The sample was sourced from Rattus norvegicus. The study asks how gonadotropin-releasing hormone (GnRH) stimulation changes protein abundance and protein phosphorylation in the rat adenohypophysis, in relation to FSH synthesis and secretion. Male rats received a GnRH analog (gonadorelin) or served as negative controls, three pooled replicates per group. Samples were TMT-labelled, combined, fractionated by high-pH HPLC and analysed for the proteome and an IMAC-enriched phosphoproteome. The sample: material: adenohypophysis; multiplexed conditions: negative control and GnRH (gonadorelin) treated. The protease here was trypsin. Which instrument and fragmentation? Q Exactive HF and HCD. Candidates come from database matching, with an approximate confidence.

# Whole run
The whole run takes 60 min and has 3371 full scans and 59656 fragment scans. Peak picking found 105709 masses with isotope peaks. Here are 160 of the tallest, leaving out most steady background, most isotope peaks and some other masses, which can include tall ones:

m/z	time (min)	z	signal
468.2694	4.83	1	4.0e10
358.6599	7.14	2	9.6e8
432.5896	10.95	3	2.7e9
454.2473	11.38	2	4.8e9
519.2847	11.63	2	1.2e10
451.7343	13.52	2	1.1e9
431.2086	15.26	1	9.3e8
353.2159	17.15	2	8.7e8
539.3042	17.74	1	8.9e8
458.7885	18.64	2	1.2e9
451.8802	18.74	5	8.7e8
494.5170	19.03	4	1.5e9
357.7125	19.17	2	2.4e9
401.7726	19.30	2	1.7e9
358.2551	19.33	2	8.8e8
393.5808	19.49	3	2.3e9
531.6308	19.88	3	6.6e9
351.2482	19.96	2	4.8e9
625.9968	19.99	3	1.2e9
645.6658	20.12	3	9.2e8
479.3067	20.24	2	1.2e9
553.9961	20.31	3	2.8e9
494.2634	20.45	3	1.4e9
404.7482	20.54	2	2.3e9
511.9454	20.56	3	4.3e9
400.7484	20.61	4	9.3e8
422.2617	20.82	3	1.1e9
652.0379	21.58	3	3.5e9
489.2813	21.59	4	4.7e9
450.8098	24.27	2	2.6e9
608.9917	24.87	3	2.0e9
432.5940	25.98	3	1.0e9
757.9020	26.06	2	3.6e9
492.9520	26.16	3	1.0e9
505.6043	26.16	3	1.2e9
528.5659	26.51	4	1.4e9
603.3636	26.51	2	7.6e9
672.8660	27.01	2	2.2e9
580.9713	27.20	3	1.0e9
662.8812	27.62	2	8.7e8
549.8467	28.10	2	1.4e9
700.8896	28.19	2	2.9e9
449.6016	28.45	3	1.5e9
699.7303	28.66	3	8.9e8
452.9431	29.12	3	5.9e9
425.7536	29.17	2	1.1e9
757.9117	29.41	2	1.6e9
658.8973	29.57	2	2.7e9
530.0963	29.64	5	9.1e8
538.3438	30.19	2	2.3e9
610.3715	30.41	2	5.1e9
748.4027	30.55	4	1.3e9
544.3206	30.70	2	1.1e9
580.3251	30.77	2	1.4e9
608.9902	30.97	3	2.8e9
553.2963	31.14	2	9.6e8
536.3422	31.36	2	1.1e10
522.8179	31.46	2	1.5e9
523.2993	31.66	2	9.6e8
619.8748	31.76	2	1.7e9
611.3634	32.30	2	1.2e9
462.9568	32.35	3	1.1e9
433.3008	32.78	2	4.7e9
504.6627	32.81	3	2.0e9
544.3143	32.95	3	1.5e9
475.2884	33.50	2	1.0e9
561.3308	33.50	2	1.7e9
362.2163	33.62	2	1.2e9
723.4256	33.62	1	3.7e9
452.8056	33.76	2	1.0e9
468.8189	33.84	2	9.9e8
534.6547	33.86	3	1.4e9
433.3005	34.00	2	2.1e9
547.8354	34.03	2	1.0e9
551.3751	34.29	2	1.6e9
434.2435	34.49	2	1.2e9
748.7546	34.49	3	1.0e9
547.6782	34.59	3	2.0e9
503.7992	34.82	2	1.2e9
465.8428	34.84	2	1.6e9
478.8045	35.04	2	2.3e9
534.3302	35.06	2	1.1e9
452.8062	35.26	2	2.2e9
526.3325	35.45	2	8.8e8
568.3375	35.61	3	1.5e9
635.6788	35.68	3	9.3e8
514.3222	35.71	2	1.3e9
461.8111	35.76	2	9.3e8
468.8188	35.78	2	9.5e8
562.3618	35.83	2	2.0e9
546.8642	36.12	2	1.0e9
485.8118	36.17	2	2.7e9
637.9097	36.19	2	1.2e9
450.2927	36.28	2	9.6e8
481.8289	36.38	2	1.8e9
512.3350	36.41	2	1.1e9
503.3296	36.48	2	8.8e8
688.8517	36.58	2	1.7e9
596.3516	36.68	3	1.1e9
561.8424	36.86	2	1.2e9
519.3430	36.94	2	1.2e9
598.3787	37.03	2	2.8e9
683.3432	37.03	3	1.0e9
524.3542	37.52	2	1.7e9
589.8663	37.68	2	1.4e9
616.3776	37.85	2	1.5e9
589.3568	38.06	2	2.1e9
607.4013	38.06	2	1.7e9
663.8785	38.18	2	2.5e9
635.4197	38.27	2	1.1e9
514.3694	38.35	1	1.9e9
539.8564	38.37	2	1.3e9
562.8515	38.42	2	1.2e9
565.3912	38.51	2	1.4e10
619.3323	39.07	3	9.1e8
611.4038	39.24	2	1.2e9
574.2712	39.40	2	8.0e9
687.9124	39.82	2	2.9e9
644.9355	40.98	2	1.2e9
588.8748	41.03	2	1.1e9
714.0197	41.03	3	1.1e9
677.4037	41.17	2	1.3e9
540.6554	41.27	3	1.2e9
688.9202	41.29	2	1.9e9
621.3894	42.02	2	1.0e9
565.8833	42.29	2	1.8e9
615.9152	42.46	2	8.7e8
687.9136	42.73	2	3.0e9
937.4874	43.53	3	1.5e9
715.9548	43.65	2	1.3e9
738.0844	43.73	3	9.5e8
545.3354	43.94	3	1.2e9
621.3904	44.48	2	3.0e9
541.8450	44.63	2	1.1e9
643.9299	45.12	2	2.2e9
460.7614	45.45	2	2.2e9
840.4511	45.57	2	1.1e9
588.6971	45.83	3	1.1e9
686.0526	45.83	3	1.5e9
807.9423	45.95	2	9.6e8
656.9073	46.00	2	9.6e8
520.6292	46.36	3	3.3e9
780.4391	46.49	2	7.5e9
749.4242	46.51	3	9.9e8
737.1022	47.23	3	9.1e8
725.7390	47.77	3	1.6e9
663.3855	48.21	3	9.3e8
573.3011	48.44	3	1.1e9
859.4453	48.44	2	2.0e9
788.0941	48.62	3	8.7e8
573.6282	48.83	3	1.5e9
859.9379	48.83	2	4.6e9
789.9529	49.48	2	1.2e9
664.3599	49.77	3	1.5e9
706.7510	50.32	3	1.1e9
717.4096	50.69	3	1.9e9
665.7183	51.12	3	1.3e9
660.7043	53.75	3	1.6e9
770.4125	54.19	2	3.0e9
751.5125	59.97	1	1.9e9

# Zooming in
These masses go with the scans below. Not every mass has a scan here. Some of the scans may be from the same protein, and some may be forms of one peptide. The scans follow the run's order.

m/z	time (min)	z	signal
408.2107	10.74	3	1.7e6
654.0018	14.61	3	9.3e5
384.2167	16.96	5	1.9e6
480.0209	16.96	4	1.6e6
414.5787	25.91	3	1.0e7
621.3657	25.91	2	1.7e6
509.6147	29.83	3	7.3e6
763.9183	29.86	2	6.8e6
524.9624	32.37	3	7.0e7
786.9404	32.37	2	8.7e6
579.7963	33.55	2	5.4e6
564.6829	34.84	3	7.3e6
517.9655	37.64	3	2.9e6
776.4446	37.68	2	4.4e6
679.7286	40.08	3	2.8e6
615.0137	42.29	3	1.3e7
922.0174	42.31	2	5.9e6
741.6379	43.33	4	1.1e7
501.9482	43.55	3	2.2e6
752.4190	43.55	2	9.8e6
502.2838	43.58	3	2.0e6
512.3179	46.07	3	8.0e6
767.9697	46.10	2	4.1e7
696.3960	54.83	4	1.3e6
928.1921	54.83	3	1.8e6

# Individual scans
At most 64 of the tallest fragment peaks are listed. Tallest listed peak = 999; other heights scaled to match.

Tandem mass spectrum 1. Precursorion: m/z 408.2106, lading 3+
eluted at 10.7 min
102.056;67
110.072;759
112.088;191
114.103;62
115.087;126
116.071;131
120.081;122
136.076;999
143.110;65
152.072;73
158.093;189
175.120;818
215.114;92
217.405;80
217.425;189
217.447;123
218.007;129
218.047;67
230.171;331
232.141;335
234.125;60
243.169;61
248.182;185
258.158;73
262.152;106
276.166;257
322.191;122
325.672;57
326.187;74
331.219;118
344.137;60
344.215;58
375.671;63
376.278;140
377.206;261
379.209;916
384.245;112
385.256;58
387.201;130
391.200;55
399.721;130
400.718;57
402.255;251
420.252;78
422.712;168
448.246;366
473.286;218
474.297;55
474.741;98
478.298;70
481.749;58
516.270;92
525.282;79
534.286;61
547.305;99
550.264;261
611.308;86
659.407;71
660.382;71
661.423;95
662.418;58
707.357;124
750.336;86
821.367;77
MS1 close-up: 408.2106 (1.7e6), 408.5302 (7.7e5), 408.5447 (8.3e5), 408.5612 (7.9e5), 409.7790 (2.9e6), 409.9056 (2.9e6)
Call: [TMT6plex]-M[Oxidation]AHC[Carbamidomethyl]FRR
Conf.: 95%
Close rivals: none
Peak labels: 110.072 imm(H); 112.088 imm(R-NH3); 120.081 imm(F); 158.093 y1-NH3; 175.120 y1; 230.171 intact tag; 331.219 y2; 377.206 b1; 384.245 b2-CH4SO; 420.252 a2; 448.246 b2

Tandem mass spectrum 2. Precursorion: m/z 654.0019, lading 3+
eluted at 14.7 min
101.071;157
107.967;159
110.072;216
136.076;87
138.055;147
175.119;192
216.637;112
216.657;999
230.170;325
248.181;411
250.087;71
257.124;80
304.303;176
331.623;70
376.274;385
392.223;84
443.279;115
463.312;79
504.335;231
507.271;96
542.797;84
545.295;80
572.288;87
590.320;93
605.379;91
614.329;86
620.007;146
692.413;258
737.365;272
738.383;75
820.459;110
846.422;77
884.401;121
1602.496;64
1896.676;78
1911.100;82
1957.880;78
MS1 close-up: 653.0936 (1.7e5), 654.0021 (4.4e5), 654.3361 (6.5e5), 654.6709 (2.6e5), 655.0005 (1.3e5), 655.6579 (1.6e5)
Call: [TMT6plex]-EYSQM[Oxidation]QQQSTQK[TMT6plex]
Conf.: 99%
Close rivals: none
Peak labels: 101.071 imm(Q); 136.076 imm(Y); 230.170 intact tag; 376.274 y1; 504.335 y2; 605.379 y3; 692.413 y4; 737.365 b4; 884.401 b5

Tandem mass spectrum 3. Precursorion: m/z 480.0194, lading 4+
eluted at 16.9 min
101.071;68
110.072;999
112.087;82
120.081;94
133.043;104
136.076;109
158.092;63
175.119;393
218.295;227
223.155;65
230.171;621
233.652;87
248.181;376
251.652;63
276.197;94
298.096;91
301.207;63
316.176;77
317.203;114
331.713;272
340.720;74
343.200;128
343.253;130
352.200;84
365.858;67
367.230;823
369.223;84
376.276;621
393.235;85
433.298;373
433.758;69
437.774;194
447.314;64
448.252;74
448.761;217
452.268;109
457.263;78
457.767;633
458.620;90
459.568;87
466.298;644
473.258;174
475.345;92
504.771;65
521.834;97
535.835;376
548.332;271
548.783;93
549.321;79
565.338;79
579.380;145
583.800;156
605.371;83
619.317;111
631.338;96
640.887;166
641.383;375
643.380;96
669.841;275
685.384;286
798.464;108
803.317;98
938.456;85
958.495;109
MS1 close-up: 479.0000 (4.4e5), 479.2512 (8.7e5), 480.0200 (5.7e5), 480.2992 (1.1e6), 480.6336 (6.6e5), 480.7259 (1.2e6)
Call: [TMT6plex]-HVLTAAHC[Carbamidomethyl]IHDGK[TMT6plex]
Conf.: 99%
Close rivals: none
Peak labels: 110.072 imm(H); 133.043 imm(C(cam)); 230.171 intact tag; 233.652 b2(2+); 298.096 internal HC[Carbamidomethyl]; 331.713 b4-H2O(2+); 340.720 b4(2+); 343.200 y4(2+); 365.858 y7(3+); 367.230 b1; 376.276 y1; 433.298 y2; 466.298 b2; 548.332 y3; 579.380 b3; 583.800 y8(2+); 619.317 y9(2+); 669.841 y10(2+); 685.384 y4; 798.464 y5; 958.495 y6

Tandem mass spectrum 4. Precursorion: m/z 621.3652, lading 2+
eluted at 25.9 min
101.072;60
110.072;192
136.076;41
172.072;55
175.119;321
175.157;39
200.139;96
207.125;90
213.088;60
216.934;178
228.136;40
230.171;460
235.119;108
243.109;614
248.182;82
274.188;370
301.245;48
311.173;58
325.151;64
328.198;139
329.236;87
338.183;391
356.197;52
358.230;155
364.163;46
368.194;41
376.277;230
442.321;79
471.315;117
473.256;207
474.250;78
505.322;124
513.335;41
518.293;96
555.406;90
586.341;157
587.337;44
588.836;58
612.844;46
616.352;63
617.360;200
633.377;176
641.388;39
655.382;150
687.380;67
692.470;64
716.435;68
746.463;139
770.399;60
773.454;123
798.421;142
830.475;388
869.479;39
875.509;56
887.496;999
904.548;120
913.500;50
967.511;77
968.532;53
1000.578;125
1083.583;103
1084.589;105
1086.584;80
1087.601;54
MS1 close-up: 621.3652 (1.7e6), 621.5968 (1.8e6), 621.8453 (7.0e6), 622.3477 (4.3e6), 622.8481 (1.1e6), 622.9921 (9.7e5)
Call: [TMT6plex]-VIIHPDYR
Conf.: 99%
Close rivals: none
Peak labels: 110.072 imm(H); 136.076 imm(Y); 175.119 y1; 230.171 intact tag; 301.245 a1; 329.236 b1; 338.183 y2; 442.321 b2; 555.406 b3; 612.844 precursor-NH3(2+); 692.470 b4; 904.548 b6; 913.500 y7
Probably co-isolated: [TMT6plex]-QDLPDAM[Oxidation]K[TMT6plex]PHEIQEK[TMT6plex], charge 4, m/z 621.35; its peaks: 376.277 y1; 473.256 b2; 505.322 y2; 586.341 b3; 633.377 y3; 746.463 y4; 798.421 b5; 875.509 y5

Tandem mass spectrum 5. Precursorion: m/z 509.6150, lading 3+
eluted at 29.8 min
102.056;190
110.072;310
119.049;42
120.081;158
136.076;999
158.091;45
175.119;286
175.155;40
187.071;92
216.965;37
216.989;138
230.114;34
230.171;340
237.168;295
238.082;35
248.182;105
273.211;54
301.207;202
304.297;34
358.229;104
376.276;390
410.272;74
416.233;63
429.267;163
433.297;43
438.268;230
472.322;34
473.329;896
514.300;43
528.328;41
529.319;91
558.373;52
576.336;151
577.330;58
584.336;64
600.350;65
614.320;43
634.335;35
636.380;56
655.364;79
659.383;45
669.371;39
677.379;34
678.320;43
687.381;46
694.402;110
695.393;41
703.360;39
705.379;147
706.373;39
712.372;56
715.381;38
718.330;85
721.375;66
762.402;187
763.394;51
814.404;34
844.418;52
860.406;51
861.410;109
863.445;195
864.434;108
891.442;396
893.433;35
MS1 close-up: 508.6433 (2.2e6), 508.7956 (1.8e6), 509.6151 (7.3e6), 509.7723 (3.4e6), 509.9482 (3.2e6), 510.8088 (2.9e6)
Call: [TMT6plex]-QAFEGEYPK[TMT6plex]
Conf.: 99%
Close rivals: none
Peak labels: 102.056 imm(E); 120.081 imm(F); 136.076 imm(Y); 187.071 internal EG; 230.171 intact tag; 237.168 y2(2+); 358.229 b1; 376.276 y1; 429.267 b2; 473.329 y2; 576.336 b3; 677.379 a4; 705.379 b4; 762.402 b5; 863.445 a6; 891.442 b6

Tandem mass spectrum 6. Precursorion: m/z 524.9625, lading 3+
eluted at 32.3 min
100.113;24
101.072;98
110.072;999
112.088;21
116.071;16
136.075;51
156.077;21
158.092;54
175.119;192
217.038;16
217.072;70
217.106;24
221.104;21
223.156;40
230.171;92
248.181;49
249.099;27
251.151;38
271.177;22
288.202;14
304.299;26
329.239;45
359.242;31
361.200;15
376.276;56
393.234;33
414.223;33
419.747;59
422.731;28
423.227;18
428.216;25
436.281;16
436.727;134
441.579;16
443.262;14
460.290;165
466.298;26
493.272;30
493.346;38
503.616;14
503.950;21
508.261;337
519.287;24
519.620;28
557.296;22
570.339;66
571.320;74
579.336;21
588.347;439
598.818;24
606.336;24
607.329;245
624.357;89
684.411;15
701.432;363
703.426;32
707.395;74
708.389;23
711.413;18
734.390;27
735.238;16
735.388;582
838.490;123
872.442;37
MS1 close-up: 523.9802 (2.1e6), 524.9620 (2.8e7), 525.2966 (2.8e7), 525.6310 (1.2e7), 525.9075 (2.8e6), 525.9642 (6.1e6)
Call: [TMT6plex]-YDVQHLQTALR
Conf.: 99%
Close rivals: none
Peak labels: 101.072 imm(Q); 110.072 imm(H); 112.088 imm(R-NH3); 136.075 imm(Y); 158.092 y1-NH3; 175.119 y1; 223.156 internal HL-CO; 230.171 intact tag; 251.151 internal HL; 271.177 y2-NH3; 288.202 y2; 359.242 y3; 393.234 b1; 419.747 y7(2+); 428.216 b5-NH3(2+); 436.727 b5(2+); 443.262 y4-NH3; 460.290 y4; 493.272 b6(2+); 508.261 b2; 519.287 precursor-NH3(3+); 519.620 precursor-NH3(3+) M+1; 557.296 b7(2+); 570.339 y5-H2O; 571.320 y5-NH3; 579.336 a3; 588.347 y5; 598.818 b8-H2O(2+); 607.329 b3; 684.411 y6-NH3; 701.432 y6; 707.395 a4; 735.388 b4; 838.490 y7; 872.442 b5

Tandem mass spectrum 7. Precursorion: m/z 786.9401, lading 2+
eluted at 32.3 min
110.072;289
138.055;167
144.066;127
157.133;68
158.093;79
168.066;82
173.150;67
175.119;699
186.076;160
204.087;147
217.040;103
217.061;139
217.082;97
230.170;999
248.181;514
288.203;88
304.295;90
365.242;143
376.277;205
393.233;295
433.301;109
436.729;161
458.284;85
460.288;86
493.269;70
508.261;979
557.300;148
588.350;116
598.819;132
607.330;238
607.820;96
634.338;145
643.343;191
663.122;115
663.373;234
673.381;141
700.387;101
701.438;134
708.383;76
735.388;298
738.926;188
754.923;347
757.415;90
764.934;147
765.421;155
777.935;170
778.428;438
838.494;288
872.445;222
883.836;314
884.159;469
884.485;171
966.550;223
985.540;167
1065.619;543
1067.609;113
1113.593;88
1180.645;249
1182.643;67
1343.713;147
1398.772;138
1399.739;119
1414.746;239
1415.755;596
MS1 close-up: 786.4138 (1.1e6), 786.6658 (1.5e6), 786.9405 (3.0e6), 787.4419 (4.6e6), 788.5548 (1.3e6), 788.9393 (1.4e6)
The same neutral mass as scan 6, at another charge and at about the same time. Shared peaks include that scan's b6(2+), b7(2+), y1, y2, y4, y5, y6 and y7.
Call: [TMT6plex]-YDVQHLQTALR
Conf.: 99%
Close rivals: none
Peak labels: 110.072 imm(H); 158.093 y1-NH3; 175.119 y1; 230.170 intact tag; 288.203 y2; 365.242 a1; 393.233 b1; 436.729 b5(2+); 460.288 y4; 493.269 b6(2+); 508.261 b2; 557.300 b7(2+); 588.350 y5; 598.819 b8-H2O(2+); 607.330 b3; 607.820 b8(2+); 634.338 b9-H2O(2+); 643.343 b9(2+); 701.438 y6; 735.388 b4; 777.935 precursor-H2O(2+); 778.428 precursor-NH3(2+); 838.494 y7; 872.445 b5; 966.550 y8; 985.540 b6; 1065.619 y9; 1113.593 b7; 1180.645 y10; 1398.772 b10

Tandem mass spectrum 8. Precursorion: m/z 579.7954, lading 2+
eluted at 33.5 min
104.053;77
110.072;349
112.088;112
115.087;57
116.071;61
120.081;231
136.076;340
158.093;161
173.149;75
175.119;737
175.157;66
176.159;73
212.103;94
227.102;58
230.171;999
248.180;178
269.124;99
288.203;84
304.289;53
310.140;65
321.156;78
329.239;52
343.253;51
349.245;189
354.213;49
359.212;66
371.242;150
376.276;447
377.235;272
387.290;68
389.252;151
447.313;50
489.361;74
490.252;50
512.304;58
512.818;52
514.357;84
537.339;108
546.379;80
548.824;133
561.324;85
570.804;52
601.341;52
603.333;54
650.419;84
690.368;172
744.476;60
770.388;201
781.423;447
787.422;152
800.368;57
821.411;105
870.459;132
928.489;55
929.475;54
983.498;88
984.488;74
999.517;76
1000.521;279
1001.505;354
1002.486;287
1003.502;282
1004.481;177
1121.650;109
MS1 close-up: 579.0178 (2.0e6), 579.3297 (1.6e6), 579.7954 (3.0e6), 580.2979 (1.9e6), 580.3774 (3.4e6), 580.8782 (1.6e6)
Call: [TMT6plex]-EMLSMYR
Conf.: 99%
Close rivals: none
Peak labels: 104.053 imm(M); 112.088 imm(R-NH3); 136.076 imm(Y); 158.093 y1-NH3; 175.119 y1; 230.171 intact tag; 321.156 y2-NH3; 359.212 b1; 490.252 b2; 603.333 b3; 690.368 b4; 800.368 y6; 821.411 b5; 984.488 b6

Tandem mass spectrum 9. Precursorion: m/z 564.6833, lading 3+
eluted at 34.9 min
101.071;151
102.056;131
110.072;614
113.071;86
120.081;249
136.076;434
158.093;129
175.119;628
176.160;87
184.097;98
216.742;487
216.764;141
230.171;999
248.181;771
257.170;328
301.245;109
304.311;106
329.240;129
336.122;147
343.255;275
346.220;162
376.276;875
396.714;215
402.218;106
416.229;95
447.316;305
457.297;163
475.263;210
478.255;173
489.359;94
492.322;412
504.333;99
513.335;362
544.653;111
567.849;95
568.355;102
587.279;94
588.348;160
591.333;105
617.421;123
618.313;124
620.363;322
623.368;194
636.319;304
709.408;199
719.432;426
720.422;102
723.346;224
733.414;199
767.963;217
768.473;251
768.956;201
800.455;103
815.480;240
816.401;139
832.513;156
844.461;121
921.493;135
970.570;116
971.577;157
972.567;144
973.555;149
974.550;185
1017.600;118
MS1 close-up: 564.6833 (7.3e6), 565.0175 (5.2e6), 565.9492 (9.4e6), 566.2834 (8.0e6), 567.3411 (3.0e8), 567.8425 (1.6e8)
Call: [TMT6plex]-LAK[TMT6plex]PDFDAK[TMT6plex]
Conf.: 70%
Close rivals: none
Peak labels: 120.081 imm(F); 230.171 intact tag; 343.255 b1; 376.276 y1; 447.316 y2; 492.322 b5(2+); 623.368 b7(2+); 709.408 y4; 921.493 y6

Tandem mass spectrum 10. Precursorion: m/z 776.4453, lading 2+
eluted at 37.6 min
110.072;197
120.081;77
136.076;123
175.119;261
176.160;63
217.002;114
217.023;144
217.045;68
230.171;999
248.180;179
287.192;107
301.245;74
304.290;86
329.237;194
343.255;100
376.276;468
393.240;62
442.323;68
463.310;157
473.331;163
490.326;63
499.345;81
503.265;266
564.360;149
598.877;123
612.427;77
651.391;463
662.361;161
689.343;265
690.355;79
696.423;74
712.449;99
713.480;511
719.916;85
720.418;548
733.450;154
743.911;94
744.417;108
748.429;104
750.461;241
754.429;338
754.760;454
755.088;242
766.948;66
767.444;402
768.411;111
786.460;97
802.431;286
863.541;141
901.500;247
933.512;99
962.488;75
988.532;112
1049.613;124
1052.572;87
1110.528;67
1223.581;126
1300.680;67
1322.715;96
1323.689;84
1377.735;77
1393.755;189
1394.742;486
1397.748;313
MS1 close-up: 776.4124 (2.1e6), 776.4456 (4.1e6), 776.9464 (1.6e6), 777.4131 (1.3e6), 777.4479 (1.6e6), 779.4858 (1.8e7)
Call: [TMT6plex]-GSEWLVSTSK[TMT6plex]
Conf.: 99%
Close rivals: none
Peak labels: 230.171 intact tag; 287.192 b1; 376.276 y1; 463.310 y2; 503.265 b3; 564.360 y3; 651.391 y4; 689.343 b4; 750.461 y5; 767.444 precursor-H2O(2+); 802.431 b5; 863.541 y6; 901.500 b6; 988.532 b7; 1049.613 y7

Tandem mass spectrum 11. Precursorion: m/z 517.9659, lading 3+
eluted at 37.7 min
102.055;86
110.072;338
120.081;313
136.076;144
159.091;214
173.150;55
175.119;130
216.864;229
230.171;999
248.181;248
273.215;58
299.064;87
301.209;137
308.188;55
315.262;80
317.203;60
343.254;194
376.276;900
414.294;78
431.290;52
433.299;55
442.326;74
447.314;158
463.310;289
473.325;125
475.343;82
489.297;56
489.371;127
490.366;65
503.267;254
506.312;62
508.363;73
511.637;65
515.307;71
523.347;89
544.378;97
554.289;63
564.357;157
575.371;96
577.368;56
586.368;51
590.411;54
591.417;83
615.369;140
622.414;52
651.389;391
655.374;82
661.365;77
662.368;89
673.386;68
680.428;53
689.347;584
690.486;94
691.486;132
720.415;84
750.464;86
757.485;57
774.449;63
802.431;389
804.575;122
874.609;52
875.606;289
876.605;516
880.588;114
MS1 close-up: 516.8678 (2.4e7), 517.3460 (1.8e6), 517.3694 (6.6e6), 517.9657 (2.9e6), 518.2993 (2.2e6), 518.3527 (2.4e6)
Same neutral mass as scan 10, at another charge and at about the same time. Shared peaks include that scan's b3, b4, b5, y1, y2, y3, y4 and y5.
Call: [TMT6plex]-GSEWLVSTSK[TMT6plex]
Conf.: 99%
Close rivals: none
Peak labels: 102.055 imm(E); 159.091 imm(W); 230.171 intact tag; 376.276 y1; 463.310 y2; 503.267 b3; 564.357 y3; 651.389 y4; 689.347 b4; 750.464 y5; 802.431 b5

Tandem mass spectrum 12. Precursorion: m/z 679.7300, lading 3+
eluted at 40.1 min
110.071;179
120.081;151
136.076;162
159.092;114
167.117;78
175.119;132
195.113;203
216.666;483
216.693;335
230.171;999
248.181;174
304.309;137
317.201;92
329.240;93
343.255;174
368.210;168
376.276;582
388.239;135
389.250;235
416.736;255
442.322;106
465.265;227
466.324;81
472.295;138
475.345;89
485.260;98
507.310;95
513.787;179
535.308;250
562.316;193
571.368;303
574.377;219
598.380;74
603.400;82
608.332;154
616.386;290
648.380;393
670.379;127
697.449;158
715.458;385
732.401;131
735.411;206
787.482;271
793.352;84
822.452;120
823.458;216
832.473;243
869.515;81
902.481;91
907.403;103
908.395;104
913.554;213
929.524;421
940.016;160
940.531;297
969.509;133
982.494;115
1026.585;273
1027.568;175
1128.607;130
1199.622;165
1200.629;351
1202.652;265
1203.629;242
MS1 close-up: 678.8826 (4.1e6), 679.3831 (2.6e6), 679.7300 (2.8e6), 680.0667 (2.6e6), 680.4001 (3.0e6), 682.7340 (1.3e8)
Call: [TMT6plex]-VISSVPTPPPPPPPATPR isolated at M+1
Conf.: 99%
Close rivals: none
Peak labels: 175.119 y1; 230.171 intact tag; 329.240 b1; 368.210 y7(2+); 416.736 y8(2+); 442.322 b2; 465.265 y9(2+); 513.787 y10(2+); 562.316 y11(2+); 598.380 b4-H2O; 616.386 b4; 697.449 b5-H2O; 715.458 b5; 735.411 y7; 832.473 y8; 913.554 b7; 929.524 y9; 1026.585 y10

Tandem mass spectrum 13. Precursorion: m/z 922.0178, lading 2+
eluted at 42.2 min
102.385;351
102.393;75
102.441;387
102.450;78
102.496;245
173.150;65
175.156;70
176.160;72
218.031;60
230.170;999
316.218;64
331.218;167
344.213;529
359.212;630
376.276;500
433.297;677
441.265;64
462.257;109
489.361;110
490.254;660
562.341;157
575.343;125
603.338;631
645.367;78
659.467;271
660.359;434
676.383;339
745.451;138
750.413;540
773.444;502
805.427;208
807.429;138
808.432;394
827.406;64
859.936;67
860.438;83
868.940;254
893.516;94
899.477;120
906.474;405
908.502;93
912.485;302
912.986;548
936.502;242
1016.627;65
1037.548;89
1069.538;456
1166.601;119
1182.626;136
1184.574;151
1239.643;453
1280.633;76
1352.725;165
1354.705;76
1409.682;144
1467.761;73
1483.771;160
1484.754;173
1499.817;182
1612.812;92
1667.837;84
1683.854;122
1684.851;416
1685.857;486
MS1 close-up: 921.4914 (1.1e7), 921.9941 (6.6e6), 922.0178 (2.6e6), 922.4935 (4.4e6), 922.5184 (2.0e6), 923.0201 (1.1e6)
Call: [TMT6plex]-NPPSSDELDGIIK[TMT6plex]
Conf.: 99%
Close rivals: none
Peak labels: 230.170 intact tag; 316.218 a1; 344.213 b1; 376.276 y1; 441.265 b2; 489.361 y2; 659.467 y4; 750.413 y12(2+); 827.406 b6; 1016.627 y7; 1069.538 b8; 1184.574 b9; 1467.761 b12; 1499.817 y12
Probably co-isolated: [TMT6plex]-EMLGLYTENEGK[TMT6plex], charge 2, m/z 921.49; its peaks: 433.297 y2; 490.254 b2; 562.341 y3; 603.338 b3; 660.359 b4; 676.383 y4; 773.444 b5; 805.427 y5; 906.474 y6; 936.502 b6; 1166.601 b8; 1182.626 y8; 1239.643 y9; 1352.725 y10; 1409.682 b10; 1483.771 y11

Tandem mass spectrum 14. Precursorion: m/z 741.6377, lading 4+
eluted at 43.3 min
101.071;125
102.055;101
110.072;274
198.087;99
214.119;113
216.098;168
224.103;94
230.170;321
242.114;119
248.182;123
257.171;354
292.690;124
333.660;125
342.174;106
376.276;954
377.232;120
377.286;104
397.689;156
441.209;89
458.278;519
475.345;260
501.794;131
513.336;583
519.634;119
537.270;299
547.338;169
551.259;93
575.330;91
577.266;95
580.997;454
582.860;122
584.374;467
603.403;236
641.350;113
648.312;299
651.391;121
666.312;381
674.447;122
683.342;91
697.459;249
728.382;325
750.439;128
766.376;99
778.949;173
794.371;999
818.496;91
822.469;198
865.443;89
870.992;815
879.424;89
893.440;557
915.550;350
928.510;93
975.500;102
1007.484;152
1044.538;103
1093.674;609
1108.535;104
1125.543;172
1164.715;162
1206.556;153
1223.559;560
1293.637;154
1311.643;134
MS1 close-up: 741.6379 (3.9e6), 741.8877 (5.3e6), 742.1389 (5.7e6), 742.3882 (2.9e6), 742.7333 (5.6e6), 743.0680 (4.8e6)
Call: [TMT6plex]-FC[Carbamidomethyl]EQVNTDPSGPTHAPWLLAHK[TMT6plex]
Conf.: 99%
Close rivals: none
Peak labels: 101.071 imm(Q); 102.055 imm(E); 110.072 imm(H); 198.087 internal NT-H2O; 214.119 internal VN; 216.098 internal NT; 224.103 internal PSG-H2O; 230.170 intact tag; 242.114 internal PSG; 257.171 y2(2+); 292.690 y3(2+); 376.276 y1; 513.336 y2; 519.634 y12(3+); 537.270 b2; 547.338 y7(2+); 580.997 y14(3+); 582.860 y8(2+); 584.374 y3; 651.391 y9(2+); 666.312 b3; 697.459 y4; 750.439 y11(2+); 766.376 a4; 778.949 y12(2+); 794.371 b4; 822.469 y13(2+); 865.443 a5; 870.992 y14(2+); 893.440 b5; 928.510 y15(2+); 1007.484 b6; 1093.674 y7; 1108.535 b7; 1164.715 y8; 1223.559 b8

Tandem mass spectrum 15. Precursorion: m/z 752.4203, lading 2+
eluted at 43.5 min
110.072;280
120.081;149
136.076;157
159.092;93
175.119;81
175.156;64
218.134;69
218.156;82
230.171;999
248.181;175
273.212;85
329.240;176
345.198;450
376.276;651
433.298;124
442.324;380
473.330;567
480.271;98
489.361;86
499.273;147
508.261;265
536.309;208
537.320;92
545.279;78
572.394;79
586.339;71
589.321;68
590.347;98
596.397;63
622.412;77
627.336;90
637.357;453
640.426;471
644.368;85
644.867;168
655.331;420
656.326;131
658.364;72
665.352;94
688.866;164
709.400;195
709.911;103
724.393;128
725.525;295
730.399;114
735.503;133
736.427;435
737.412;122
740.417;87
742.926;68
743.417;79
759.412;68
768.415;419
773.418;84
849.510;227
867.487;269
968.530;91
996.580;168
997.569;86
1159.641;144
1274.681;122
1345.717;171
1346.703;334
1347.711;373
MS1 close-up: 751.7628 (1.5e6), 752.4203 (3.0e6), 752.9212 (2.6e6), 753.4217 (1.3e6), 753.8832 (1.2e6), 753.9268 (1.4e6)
Call: [TMT6plex]-DYFIVTC[Carbamidomethyl]K[TMT6plex]
Conf.: 99%
Close rivals: none
Peak labels: 120.081 imm(F); 136.076 imm(Y); 230.171 intact tag; 345.198 b1; 376.276 y1; 480.271 a2; 508.261 b2; 536.309 y2; 627.336 a3; 637.357 y3; 655.331 b3; 736.427 y4; 740.417 a4; 743.417 precursor-H2O(2+); 768.415 b4; 849.510 y5; 867.487 b5; 968.530 b6; 996.580 y6; 1159.641 y7

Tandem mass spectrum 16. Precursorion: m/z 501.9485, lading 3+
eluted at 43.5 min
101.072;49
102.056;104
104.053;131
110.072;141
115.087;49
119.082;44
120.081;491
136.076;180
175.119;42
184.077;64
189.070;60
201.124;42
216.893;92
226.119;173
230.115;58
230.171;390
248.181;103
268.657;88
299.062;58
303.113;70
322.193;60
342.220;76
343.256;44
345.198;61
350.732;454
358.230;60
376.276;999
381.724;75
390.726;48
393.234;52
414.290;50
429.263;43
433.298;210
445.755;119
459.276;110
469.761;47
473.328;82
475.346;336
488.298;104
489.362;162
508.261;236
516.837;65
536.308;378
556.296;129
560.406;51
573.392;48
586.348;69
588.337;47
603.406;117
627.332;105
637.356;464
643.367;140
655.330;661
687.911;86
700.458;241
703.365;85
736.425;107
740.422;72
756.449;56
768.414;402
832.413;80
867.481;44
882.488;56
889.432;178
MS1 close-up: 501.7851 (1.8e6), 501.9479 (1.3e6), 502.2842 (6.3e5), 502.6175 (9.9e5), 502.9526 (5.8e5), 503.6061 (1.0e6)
The same neutral mass as scan 15, at another charge and at about the same time. The peaks in common include scan 15's b2, b3, b4, b5, y1, y2, y3 and y4.
Call: [TMT6plex]-DYFIVTC[Carbamidomethyl]K[TMT6plex]
Conf.: 99%
Close rivals: none
Peak labels: 120.081 imm(F); 136.076 imm(Y); 201.124 internal VT; 230.171 intact tag; 268.657 y2(2+); 345.198 b1; 376.276 y1; 508.261 b2; 536.308 y2; 627.332 a3; 637.356 y3; 655.330 b3; 736.425 y4; 740.422 a4; 768.414 b4; 867.481 b5

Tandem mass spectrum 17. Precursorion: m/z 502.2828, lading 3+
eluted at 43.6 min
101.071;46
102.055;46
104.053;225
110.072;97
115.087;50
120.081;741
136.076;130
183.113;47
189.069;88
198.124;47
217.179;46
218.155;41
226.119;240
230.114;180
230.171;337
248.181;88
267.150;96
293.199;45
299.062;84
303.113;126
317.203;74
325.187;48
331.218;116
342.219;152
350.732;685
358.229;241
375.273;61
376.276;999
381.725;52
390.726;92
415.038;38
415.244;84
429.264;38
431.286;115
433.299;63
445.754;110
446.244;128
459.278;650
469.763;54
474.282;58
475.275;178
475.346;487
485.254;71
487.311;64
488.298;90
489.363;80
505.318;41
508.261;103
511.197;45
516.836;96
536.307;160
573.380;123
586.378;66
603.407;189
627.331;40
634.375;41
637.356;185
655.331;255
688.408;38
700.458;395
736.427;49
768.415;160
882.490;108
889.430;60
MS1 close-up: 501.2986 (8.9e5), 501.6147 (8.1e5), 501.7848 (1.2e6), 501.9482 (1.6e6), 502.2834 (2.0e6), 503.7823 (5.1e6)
Call: [TMT6plex]-DYFIVTC[Carbamidomethyl]K[TMT6plex] isolated at M+1
Conf.: 99%
Close rivals: none
Peak labels: 120.081 imm(F); 136.076 imm(Y); 230.171 intact tag; 317.203 a1; 376.276 y1; 508.261 b2; 536.307 y2; 627.331 a3; 637.356 y3; 655.331 b3; 736.427 y4; 768.415 b4

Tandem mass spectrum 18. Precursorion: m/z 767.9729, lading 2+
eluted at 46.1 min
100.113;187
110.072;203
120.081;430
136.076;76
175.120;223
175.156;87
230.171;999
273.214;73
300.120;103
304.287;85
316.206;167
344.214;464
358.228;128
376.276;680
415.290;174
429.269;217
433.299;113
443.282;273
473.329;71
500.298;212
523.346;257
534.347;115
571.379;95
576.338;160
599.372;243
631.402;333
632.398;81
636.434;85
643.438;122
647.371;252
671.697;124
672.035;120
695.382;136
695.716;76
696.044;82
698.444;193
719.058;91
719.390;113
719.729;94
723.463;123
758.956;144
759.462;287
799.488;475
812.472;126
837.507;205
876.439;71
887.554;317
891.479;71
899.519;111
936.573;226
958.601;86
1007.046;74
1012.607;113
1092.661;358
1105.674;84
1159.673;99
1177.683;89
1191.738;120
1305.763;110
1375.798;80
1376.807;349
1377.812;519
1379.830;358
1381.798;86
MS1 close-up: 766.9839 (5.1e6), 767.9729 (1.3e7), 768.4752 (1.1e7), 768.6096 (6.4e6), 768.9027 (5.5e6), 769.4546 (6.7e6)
Call: [TMT6plex]-NVGVVNSLFK[TMT6plex]
Conf.: 99%
Close rivals: none
Peak labels: 120.081 imm(F); 230.171 intact tag; 344.214 b1; 376.276 y1; 415.290 a2; 443.282 b2; 500.298 b3; 523.346 y2; 571.379 a4; 599.372 b4; 636.434 y3; 698.444 b5; 723.463 y4; 759.462 precursor-NH3(2+); 837.507 y5; 899.519 b7; 936.573 y6; 1012.607 b8; 1092.661 y8; 1159.673 b9; 1191.738 y9

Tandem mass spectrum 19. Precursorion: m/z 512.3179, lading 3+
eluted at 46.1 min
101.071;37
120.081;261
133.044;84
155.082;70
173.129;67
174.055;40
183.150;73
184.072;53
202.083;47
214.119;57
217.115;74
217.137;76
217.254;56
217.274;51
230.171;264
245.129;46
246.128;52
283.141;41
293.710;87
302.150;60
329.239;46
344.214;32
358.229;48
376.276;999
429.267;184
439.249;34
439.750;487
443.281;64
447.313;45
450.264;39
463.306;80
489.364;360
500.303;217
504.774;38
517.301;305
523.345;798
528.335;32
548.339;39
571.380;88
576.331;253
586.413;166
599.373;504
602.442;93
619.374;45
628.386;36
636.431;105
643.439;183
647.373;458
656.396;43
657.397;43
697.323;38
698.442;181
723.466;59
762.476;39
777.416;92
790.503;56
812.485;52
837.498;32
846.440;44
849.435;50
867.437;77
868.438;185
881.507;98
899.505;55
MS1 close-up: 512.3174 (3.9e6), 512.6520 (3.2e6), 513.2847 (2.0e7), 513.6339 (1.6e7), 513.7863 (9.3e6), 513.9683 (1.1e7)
Same neutral mass as scan 18, at another charge and at about the same time. The peaks in common include that scan's b3, b4, b5, y1, y2, y3, y4 and y5.
Call: [TMT6plex]-NVGVVNSLFK[TMT6plex]
Conf.: 99%
Close rivals: none
Peak labels: 120.081 imm(F); 184.072 internal NS-H2O; 202.083 internal NS; 214.119 internal VN; 230.171 intact tag; 344.214 b1; 376.276 y1; 443.281 b2; 500.303 b3; 523.345 y2; 571.380 a4; 599.373 b4; 636.431 y3; 698.442 b5; 723.466 y4; 812.485 b6; 837.498 y5; 881.507 b7-H2O

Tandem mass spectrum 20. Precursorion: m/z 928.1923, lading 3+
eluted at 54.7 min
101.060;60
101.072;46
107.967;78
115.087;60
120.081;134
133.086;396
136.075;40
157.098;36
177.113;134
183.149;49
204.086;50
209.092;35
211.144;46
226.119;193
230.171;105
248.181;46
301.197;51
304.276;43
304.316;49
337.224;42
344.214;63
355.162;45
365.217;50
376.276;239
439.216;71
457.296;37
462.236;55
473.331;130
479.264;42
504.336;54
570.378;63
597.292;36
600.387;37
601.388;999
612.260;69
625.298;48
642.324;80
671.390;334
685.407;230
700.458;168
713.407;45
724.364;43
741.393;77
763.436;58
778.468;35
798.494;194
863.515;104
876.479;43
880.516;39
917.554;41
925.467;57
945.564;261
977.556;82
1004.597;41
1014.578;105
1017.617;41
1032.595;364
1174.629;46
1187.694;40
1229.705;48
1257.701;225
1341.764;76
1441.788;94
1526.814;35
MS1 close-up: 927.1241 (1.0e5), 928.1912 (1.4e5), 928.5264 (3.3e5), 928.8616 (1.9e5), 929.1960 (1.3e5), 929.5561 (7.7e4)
Call: [TMT6plex]-NLLDLFSPQPSPGPLNYVPQK[TMT6plex]
Conf.: 99%
Close rivals: none
Peak labels: 101.072 imm(Q); 120.081 imm(F); 136.075 imm(Y); 183.149 internal PL-CO; 211.144 internal PL; 226.119 internal PQ; 230.171 intact tag; 301.197 y3(2+); 344.214 b1; 365.217 internal PGPL; 376.276 y1; 457.296 b2; 479.264 internal PGPLN; 504.336 y2; 570.378 b3; 601.388 y3; 642.324 internal PGPLNY; 671.390 y10(2+); 685.407 b4; 700.458 y4; 763.436 y12(2+); 798.494 b5; 863.515 y5; 945.564 b6; 977.556 y6; 1004.597 a7; 1014.578 b7-H2O; 1032.595 b7; 1187.694 y8; 1229.705 a9; 1257.701 b9; 1341.764 y10; 1441.788 b11

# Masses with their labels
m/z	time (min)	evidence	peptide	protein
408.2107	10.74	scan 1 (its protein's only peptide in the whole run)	[TMT6plex]-M[Oxidation]AHC[Carbamidomethyl]FRR	Agbl3 (rests on one peptide)
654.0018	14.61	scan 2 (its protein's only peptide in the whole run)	[TMT6plex]-EYSQM[Oxidation]QQQSTQK[TMT6plex]	Phf10 (rests on one peptide)
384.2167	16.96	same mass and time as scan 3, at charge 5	[TMT6plex]-HVLTAAHC[Carbamidomethyl]IHDGK[TMT6plex]	Prss23
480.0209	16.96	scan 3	[TMT6plex]-HVLTAAHC[Carbamidomethyl]IHDGK[TMT6plex]	Prss23
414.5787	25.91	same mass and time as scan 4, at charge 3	[TMT6plex]-VIIHPDYR	C1r
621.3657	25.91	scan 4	[TMT6plex]-VIIHPDYR	C1r
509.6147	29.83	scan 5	[TMT6plex]-QAFEGEYPK[TMT6plex]	Cog5
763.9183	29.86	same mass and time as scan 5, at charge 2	[TMT6plex]-QAFEGEYPK[TMT6plex]	Cog5
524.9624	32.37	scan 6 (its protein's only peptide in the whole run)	[TMT6plex]-YDVQHLQTALR	Gosr2 (rests on one peptide)
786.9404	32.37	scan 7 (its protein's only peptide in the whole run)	[TMT6plex]-YDVQHLQTALR	Gosr2 (rests on one peptide)
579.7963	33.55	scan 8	[TMT6plex]-EMLSMYR	Ears2
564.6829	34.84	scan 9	[TMT6plex]-LAK[TMT6plex]PDFDAK[TMT6plex] (uncertain)	Prss23, if the peptide is right
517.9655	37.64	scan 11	[TMT6plex]-GSEWLVSTSK[TMT6plex]	Ears2
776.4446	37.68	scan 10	[TMT6plex]-GSEWLVSTSK[TMT6plex]	Ears2
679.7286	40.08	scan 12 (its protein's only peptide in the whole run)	[TMT6plex]-VISSVPTPPPPPPPATPR isolated at M+1	Zmym3 (rests on one peptide)
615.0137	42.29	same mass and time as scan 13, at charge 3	[TMT6plex]-NPPSSDELDGIIK[TMT6plex]	Cog5
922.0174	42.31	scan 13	[TMT6plex]-NPPSSDELDGIIK[TMT6plex]	Cog5
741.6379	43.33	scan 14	[TMT6plex]-FC[Carbamidomethyl]EQVNTDPSGPTHAPWLLAHK[TMT6plex]	Ears2
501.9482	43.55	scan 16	[TMT6plex]-DYFIVTC[Carbamidomethyl]K[TMT6plex]	C1r
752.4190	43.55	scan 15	[TMT6plex]-DYFIVTC[Carbamidomethyl]K[TMT6plex]	C1r
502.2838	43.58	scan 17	[TMT6plex]-DYFIVTC[Carbamidomethyl]K[TMT6plex] isolated at M+1	C1r
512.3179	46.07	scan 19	[TMT6plex]-NVGVVNSLFK[TMT6plex]	Cog5
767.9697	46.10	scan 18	[TMT6plex]-NVGVVNSLFK[TMT6plex]	Cog5
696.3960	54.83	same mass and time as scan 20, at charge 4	[TMT6plex]-NLLDLFSPQPSPGPLNYVPQK[TMT6plex]	Ears2
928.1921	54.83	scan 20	[TMT6plex]-NLLDLFSPQPSPGPLNYVPQK[TMT6plex]	Ears2

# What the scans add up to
- Scans 4, 15, 16 and 17: 2 peptides of Complement C1r subcomponent (C1r, B5DEH7). These scans cover residues 332-339 and 542-549 of its 707 residues.
- Scans 5, 13, 18 and 19: 3 peptides of Conserved oligomeric Golgi complex subunit 5 (Cog5, A0A8I6G993). These scans cover residues 376-384, 476-488 and 546-555 of its 856 residues.
- Scans 8, 10, 11, 14 and 20: 4 peptides of Nondiscriminating glutamyl-tRNA synthetase EARS2, mitochondrial (Ears2, M0RAI4). These scans cover residues 247-256, 563-584, 760-766 and 919-939 of its 1115 residues.